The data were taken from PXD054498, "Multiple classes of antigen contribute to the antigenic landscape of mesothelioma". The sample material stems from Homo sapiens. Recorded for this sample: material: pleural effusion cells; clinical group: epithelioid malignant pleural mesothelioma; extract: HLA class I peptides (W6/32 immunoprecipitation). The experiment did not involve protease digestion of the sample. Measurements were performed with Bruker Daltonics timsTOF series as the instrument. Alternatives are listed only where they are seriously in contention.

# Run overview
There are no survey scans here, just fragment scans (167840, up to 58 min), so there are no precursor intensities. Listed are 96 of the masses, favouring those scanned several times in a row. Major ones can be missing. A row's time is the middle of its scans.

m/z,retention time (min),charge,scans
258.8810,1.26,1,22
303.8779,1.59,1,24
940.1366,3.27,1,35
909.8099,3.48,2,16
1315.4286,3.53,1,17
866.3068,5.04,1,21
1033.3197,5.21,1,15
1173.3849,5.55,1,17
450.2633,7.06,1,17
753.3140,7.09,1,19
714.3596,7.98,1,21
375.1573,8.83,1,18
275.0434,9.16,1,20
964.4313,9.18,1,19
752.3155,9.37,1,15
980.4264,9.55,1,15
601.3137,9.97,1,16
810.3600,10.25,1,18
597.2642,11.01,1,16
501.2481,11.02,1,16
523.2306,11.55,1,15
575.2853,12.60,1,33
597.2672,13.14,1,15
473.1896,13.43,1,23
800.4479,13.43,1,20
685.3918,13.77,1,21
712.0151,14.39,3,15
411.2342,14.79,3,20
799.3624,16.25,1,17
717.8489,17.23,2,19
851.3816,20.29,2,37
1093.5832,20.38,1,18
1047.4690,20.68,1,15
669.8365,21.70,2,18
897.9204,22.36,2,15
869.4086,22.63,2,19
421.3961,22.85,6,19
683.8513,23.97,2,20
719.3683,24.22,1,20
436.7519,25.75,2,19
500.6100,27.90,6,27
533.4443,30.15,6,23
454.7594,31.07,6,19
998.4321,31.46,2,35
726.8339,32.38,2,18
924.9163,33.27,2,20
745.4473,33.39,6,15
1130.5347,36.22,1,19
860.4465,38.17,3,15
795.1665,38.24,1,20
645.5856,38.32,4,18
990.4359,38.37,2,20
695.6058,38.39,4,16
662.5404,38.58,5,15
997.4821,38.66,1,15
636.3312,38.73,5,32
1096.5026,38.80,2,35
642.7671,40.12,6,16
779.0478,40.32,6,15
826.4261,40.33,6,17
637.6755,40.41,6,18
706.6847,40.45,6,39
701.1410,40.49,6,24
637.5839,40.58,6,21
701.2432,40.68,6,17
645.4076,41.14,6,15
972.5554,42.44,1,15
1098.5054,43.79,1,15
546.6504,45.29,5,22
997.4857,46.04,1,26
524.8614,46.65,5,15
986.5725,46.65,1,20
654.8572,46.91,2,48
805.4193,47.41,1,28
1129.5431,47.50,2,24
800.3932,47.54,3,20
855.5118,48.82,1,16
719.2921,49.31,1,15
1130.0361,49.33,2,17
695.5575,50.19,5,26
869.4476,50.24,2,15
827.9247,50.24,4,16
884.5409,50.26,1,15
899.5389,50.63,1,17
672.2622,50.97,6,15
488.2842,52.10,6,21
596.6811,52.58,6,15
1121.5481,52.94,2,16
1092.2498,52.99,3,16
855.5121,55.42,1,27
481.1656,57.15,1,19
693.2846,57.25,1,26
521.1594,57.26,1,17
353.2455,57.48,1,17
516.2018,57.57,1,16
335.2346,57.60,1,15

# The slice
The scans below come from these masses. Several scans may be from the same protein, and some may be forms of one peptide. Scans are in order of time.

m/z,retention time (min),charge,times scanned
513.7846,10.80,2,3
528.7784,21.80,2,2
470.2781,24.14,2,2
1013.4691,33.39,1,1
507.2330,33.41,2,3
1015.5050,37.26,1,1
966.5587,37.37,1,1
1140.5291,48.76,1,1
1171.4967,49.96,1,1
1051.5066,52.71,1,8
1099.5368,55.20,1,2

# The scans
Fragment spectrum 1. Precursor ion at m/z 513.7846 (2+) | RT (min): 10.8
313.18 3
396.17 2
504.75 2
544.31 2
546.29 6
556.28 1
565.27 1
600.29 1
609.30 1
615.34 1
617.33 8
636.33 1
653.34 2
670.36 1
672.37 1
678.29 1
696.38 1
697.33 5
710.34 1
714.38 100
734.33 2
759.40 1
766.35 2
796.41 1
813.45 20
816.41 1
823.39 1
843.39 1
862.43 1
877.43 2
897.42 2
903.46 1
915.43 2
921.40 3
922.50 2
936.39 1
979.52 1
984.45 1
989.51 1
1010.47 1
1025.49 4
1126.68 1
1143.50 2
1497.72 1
Call: NVVPAGTVNR, 0.90
Source protein: Serine/threonine-protein kinase LATS1 (LATS1, O95835)
Explained peaks: b3 = 313.18 | y5 = 546.29 | y6 = 617.33 | y7-H2O = 696.38 | y7 = 714.38 | y8 = 813.45

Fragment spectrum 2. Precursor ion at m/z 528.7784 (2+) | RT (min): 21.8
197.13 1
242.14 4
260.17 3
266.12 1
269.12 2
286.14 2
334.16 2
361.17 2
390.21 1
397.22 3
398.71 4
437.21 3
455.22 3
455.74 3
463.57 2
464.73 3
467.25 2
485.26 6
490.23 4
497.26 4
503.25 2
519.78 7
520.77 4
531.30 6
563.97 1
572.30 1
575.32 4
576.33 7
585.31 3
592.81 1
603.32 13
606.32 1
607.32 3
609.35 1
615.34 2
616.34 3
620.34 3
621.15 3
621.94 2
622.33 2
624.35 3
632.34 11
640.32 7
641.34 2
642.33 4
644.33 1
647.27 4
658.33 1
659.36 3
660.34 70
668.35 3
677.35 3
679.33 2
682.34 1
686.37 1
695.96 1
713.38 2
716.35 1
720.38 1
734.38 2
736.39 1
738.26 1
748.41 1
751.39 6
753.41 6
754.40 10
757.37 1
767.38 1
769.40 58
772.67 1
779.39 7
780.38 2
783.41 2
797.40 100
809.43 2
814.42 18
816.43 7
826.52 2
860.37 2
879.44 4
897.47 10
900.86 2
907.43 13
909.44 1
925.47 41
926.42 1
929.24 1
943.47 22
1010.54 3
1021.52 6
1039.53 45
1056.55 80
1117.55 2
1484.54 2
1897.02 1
Call: ERFGLGHQL, 0.99
Source protein: Protein mono-ADP-ribosyltransferase PARP8 (PARP8, Q8N3A8)
Explained peaks: y2-H2O = 242.14 | y2 = 260.17 | int HQ = 266.12 | b2-NH3 = 269.12 | b2 = 286.14 | b7-H2O++ = 390.21 | y3 = 397.22 | y4-NH3 = 437.21 | y8-NH3++ = 455.74 | b4 = 490.23 | parent-H2O++ = 519.78 | a5 = 575.32 | b5-H2O = 585.31 | b5 = 603.32 | y6-NH3 = 607.32 | y6 = 624.35 | a6 = 632.34 | b6-H2O = 642.33 | b6 = 660.34 | y7-NH3 = 754.40 | a7 = 769.40 | b7-H2O = 779.39 | b7-NH3 = 780.38 | b7 = 797.40 | a8 = 897.47 | b8-H2O = 907.43 | b8 = 925.47 | parent = 1056.55

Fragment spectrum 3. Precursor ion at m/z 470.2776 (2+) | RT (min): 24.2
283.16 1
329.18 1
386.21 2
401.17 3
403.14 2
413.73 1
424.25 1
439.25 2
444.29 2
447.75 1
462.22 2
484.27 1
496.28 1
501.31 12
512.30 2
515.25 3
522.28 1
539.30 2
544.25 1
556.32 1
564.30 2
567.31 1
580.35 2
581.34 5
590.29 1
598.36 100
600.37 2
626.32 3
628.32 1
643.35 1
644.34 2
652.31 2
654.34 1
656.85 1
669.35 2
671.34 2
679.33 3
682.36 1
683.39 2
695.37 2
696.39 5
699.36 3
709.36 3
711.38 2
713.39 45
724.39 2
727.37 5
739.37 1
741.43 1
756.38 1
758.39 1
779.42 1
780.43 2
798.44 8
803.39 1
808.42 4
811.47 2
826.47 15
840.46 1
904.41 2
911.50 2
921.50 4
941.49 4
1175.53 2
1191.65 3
Call: no confident match

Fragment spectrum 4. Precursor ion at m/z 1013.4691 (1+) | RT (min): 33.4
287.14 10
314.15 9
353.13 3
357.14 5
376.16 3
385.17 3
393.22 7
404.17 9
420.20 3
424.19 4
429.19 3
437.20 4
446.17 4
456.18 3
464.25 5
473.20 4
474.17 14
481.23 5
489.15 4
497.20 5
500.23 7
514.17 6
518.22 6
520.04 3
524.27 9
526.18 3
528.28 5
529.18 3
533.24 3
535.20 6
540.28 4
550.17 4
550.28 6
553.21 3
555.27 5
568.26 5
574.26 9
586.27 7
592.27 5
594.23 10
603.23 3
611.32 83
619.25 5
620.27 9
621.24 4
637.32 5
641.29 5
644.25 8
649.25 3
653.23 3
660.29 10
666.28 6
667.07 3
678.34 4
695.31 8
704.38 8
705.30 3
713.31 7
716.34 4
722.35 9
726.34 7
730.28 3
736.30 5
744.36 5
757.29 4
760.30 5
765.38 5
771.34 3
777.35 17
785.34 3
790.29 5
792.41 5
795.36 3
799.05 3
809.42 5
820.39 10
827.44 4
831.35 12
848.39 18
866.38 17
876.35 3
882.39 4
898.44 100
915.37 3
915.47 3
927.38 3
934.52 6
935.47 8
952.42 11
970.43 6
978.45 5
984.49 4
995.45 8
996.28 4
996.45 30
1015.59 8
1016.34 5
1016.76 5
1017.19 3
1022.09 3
Call: DATDAFRAF, 0.99
Source protein: Acyl-CoA 6-desaturase (FADS2, O95864) (or a close relative)
Explained peaks: y3 = 393.22 | b5-H2O = 456.18 | b5 = 474.17 | y4 = 540.28 | b6-H2O = 603.23 | y5 = 611.32 | b6 = 621.24 | y6 = 726.34 | b7-NH3 = 760.30 | b7 = 777.35 | a8 = 820.39 | b8-NH3 = 831.35 | b8 = 848.39 | y8 = 898.44 | parent-H2O = 995.45 | parent-NH3 = 996.45

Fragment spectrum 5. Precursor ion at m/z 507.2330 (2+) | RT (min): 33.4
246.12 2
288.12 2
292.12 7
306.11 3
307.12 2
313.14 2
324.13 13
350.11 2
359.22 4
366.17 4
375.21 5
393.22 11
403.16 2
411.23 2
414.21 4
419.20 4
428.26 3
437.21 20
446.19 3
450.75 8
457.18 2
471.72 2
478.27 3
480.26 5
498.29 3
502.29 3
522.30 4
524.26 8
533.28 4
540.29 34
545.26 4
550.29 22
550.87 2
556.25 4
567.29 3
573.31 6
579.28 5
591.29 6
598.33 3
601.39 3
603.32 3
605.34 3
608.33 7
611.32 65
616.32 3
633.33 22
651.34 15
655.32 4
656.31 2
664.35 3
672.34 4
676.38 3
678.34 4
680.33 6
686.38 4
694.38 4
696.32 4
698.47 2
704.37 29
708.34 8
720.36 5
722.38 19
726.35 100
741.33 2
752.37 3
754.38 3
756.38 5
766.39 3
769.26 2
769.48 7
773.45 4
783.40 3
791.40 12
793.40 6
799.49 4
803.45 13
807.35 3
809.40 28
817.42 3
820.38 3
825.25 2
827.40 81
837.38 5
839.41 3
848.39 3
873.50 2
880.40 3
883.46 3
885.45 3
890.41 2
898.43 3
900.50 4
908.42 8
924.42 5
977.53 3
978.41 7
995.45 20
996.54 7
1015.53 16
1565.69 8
Same neutral mass as scan 4, in a different charge state and at about the same time. Recurring here: that scan's b8, y3, y4, y5, y6 and y8.
Call: DATDAFRAF, 0.99
Source protein: Acyl-CoA 6-desaturase (FADS2, O95864) (or a close relative)
Explained peaks: b3 = 288.12 | y3-H2O = 375.21 | y3 = 393.22 | y7++ = 414.21 | y4 = 540.29 | y5 = 611.32 | y6-H2O = 708.34 | y6 = 726.35 | y7-H2O = 809.40 | y7 = 827.40 | b8 = 848.39 | y8 = 898.43

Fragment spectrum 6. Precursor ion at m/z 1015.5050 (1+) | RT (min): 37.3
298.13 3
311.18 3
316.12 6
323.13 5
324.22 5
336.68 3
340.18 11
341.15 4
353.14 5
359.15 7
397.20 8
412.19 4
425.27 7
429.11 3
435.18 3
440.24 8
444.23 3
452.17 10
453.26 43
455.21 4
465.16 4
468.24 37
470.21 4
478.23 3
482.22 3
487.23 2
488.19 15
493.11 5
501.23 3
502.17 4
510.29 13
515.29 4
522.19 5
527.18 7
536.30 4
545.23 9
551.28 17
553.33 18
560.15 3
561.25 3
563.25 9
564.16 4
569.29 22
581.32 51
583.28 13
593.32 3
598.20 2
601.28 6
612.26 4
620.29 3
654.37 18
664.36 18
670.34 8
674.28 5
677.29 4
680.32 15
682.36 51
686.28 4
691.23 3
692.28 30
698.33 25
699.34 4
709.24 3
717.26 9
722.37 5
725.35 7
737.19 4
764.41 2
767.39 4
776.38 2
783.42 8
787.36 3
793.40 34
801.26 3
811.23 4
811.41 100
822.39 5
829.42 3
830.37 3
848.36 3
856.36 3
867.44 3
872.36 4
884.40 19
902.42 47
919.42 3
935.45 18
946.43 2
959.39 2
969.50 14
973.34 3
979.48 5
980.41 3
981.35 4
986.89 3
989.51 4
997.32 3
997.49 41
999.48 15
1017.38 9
Call: IPIEGATEW, 0.99
Source protein: tRNA (guanine(6)-N(2))-methyltransferase THUMP3 (THUMPD3, Q9BV44)
Explained peaks: y2-H2O = 316.12 | b3 = 324.22 | int PIE = 340.18 | int EGAT = 359.15 | int PIEG = 397.20 | a4 = 425.27 | y3 = 435.18 | b4 = 453.26 | int PIEGA = 468.24 | b5 = 510.29 | y5-H2O = 545.23 | a6 = 553.33 | y5 = 563.25 | int PIEGAT = 569.29 | b6 = 581.32 | a7 = 654.37 | b7-H2O = 664.36 | y6-H2O = 674.28 | b7 = 682.36 | y6 = 692.28 | a8 = 783.42 | y7-H2O = 787.36 | b8-H2O = 793.40 | b8 = 811.41 | y8-H2O = 884.40 | y8 = 902.42 | parent-H2O = 997.49

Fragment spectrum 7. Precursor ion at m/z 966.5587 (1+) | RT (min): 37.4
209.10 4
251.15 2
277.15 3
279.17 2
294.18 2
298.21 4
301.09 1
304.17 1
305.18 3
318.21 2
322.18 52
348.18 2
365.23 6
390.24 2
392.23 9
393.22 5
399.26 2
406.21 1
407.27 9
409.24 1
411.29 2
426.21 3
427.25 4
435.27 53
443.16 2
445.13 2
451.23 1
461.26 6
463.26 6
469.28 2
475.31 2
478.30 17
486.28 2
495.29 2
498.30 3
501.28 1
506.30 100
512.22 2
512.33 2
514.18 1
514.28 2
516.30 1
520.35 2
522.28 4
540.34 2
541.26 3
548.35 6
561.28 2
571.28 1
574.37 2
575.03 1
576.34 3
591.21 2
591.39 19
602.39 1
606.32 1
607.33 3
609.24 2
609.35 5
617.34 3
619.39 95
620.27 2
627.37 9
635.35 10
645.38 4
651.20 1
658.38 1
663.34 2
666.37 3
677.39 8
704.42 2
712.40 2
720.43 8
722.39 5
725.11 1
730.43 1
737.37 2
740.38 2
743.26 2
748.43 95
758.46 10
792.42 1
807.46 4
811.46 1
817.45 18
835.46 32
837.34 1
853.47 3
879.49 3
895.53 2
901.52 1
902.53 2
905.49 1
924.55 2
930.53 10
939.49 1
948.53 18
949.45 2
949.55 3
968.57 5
Call: AHIIALESI, 0.99
Source protein: Acyl-CoA 6-desaturase (FADS2, O95864)
Explained peaks: b2 = 209.10 | int HI = 251.15 | a3 = 294.18 | int IIA = 298.21 | b3 = 322.18 | y3 = 348.18 | a4 = 407.27 | int IIAL = 411.29 | int IALE = 427.25 | b4 = 435.27 | y4 = 461.26 | a5 = 478.30 | b5 = 506.30 | y5-H2O = 514.28 | a6 = 591.39 | b6 = 619.39 | y6-H2O = 627.37 | y6 = 645.38 | a7 = 720.43 | b7-H2O = 730.43 | b7 = 748.43 | y7 = 758.46 | a8 = 807.46 | b8-H2O = 817.45 | b8 = 835.46 | y8 = 895.53 | parent-H2O = 948.53 | parent-NH3 = 949.55

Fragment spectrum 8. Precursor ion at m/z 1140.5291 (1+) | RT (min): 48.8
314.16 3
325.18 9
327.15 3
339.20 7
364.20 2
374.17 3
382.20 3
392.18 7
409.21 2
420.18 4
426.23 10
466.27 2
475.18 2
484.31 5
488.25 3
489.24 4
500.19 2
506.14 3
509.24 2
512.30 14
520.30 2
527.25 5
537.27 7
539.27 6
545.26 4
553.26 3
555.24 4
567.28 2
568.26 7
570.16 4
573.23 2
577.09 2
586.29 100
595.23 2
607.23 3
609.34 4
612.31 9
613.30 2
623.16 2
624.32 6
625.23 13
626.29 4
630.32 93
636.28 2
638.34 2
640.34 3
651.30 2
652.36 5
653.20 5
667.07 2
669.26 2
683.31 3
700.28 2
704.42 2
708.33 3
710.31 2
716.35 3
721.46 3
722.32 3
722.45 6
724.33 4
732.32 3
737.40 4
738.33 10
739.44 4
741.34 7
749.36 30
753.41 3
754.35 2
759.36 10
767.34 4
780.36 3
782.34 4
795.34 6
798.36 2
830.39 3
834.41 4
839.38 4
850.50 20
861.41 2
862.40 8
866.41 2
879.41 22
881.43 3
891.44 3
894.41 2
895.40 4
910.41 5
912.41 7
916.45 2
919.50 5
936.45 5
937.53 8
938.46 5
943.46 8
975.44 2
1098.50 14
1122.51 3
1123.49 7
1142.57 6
Call: EVYYPNLGW, 0.99
Source protein: PR domain zinc finger protein 2 (PRDM2, Q13029)
Explained peaks: int PNL = 325.18 | int PNLG = 382.20 | b3 = 392.18 | int YPNL = 488.25 | y4 = 489.24 | a4 = 527.25 | b4 = 555.24 | y5 = 586.29 | y6-NH3 = 732.32 | y6 = 749.36 | b7-H2O = 861.41 | b7-NH3 = 862.40 | b7 = 879.41 | y7-NH3 = 895.40 | y7 = 912.41 | b8 = 936.45 | parent-H2O = 1122.51 | parent-NH3 = 1123.49

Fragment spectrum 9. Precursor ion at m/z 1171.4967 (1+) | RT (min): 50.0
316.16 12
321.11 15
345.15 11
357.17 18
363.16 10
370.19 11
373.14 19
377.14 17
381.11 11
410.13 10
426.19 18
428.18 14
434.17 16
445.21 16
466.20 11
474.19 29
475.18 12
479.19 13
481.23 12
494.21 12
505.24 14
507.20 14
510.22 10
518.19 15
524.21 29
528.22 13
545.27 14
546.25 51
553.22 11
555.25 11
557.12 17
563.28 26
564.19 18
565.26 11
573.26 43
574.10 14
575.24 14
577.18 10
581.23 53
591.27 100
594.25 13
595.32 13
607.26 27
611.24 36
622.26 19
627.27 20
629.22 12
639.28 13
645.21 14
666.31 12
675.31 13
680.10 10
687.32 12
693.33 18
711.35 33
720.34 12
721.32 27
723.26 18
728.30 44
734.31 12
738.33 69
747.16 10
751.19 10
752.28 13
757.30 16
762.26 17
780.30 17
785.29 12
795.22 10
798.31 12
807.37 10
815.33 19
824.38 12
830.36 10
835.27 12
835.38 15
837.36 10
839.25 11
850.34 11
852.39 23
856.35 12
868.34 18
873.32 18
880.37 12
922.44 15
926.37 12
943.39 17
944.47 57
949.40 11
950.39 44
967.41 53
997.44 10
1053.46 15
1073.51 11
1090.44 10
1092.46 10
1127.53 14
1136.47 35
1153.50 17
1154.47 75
Call: VEQSFFNDW, 0.99
Source protein: Acyl-CoA 6-desaturase (FADS2, O95864)
Explained peaks: int QSF-H2O = 345.15 | b3 = 357.17 | int QSF = 363.16 | int FND = 377.14 | b4-H2O = 426.19 | y3 = 434.17 | int FFND = 524.21 | a5 = 563.28 | b5-H2O = 573.26 | y4 = 581.23 | b5 = 591.27 | b6-H2O = 720.34 | b6-NH3 = 721.32 | y5 = 728.30 | b6 = 738.33 | y6-NH3 = 798.31 | y6 = 815.33 | a7 = 824.38 | b7 = 852.39 | y7-NH3 = 926.37 | y7 = 943.39 | b8-H2O = 949.40 | b8-NH3 = 950.39 | b8 = 967.41 | parent-H2O = 1153.50 | parent-NH3 = 1154.47

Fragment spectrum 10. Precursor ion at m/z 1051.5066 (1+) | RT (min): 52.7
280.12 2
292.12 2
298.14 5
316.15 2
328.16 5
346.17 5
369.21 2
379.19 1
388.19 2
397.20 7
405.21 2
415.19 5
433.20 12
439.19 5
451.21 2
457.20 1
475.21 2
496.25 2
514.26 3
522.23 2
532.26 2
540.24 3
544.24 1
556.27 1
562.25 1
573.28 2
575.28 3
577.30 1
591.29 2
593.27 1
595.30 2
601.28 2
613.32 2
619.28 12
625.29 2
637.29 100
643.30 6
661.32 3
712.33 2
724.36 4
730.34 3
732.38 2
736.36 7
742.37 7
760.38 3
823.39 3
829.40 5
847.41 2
Call: EVSVPTFSW, 0.99
Source protein: Acyl-CoA 6-desaturase (FADS2, O95864)
Explained peaks: y2 = 292.12 | b3 = 316.15 | int PTF-H2O = 328.16 | int PTF = 346.17 | b4-H2O = 397.20 | int PTFS = 433.20 | y3 = 439.19 | y4-H2O = 522.23 | y4 = 540.24 | b6-H2O = 595.30 | b6 = 613.32 | y5-H2O = 619.28 | y5 = 637.29 | a7 = 732.38 | y6 = 736.36 | b7-H2O = 742.37 | b7 = 760.38 | y7 = 823.39 | b8-H2O = 829.40 | b8 = 847.41

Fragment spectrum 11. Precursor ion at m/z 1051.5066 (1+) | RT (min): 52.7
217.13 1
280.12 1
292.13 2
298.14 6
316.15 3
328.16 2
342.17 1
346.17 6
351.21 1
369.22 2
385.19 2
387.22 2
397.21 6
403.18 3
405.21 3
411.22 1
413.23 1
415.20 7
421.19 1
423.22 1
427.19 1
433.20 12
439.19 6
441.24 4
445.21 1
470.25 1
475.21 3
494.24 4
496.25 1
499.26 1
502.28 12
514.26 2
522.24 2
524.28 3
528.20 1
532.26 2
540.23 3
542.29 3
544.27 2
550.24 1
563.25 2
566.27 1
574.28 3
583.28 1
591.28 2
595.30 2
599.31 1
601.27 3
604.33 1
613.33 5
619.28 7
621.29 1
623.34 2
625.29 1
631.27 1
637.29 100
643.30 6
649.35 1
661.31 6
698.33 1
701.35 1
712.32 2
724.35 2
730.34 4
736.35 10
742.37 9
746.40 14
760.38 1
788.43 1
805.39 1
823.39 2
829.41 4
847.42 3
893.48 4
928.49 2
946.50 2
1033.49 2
The same precursor as scan 10 and at about the same time. Shared peaks include scan 10's b7, b8, y2, y3, y4, y5, y6 and y7.
Call: EVSVPTFSW, 0.99
Source protein: Acyl-CoA 6-desaturase (FADS2, O95864)
Explained peaks: y2 = 292.13 | b3 = 316.15 | int PTF-H2O = 328.16 | int PTF = 346.17 | b4-H2O = 397.21 | y3-H2O = 421.19 | int PTFS = 433.20 | y3 = 439.19 | y4-H2O = 522.24 | y4 = 540.23 | b6-H2O = 595.30 | b6 = 613.33 | y5-H2O = 619.28 | y5 = 637.29 | y6 = 736.35 | b7-H2O = 742.37 | b7 = 760.38 | y7-H2O = 805.39 | y7 = 823.39 | b8-H2O = 829.41 | b8 = 847.42 | parent-H2O = 1033.49

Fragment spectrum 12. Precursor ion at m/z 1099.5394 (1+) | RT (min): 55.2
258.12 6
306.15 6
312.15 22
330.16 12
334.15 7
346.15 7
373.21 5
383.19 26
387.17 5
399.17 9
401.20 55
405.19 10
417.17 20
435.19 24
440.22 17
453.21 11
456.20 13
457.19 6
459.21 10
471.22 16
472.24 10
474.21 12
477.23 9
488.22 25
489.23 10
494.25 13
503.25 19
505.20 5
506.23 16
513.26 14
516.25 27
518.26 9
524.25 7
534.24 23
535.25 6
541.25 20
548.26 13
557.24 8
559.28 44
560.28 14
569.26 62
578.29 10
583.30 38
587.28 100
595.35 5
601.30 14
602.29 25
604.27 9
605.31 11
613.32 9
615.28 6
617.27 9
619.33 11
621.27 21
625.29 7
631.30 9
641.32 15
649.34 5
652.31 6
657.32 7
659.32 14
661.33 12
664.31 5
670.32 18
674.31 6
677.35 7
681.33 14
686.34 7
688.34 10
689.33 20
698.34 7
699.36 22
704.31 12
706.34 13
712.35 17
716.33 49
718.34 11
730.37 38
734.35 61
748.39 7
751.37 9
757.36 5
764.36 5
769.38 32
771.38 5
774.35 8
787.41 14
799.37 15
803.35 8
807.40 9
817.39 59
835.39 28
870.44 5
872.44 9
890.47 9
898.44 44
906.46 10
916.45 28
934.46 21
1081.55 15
Call: ESIAWFTVF, 0.99
Source protein: Acyl-CoA 6-desaturase (FADS2, O95864)
Explained peaks: b3 = 330.16 | a4 = 373.21 | b4-H2O = 383.19 | b4 = 401.20 | int AWF = 405.19 | int WFT = 435.19 | int AWFT = 506.23 | y4 = 513.26 | a5 = 559.28 | b5-H2O = 569.26 | b5 = 587.28 | y5-H2O = 681.33 | y5 = 699.36 | a6 = 706.34 | b6-H2O = 716.33 | b6 = 734.35 | a7 = 807.40 | b7-H2O = 817.39 | b7 = 835.39 | a8 = 906.46 | b8-H2O = 916.45 | b8 = 934.46 | parent-H2O = 1081.55

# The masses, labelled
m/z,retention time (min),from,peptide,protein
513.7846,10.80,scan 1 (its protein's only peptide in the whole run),NVVPAGTVNR,LATS1 (rests on one peptide)
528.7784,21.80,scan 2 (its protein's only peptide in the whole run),ERFGLGHQL,PARP8 (rests on one peptide)
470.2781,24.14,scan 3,unknown,-
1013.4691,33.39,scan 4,DATDAFRAF,FADS2 (or a close relative)
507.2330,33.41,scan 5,DATDAFRAF,FADS2 (or a close relative)
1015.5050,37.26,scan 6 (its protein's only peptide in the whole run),IPIEGATEW,THUMPD3 (rests on one peptide)
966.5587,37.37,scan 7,AHIIALESI,FADS2
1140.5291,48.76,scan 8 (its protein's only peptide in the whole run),EVYYPNLGW,PRDM2 (rests on one peptide)
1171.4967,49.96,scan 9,VEQSFFNDW,FADS2
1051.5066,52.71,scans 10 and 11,EVSVPTFSW,FADS2
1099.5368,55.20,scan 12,ESIAWFTVF,FADS2

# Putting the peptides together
- Scans 4, 5, 7, 9, 10, 11 and 12: 5 peptides of Acyl-CoA 6-desaturase (FADS2, O95864). These scans cover residues 15-23, 67-75, 138-152 and 366-374 of its 444 residues. 1 of the peptides could also come from a close relative.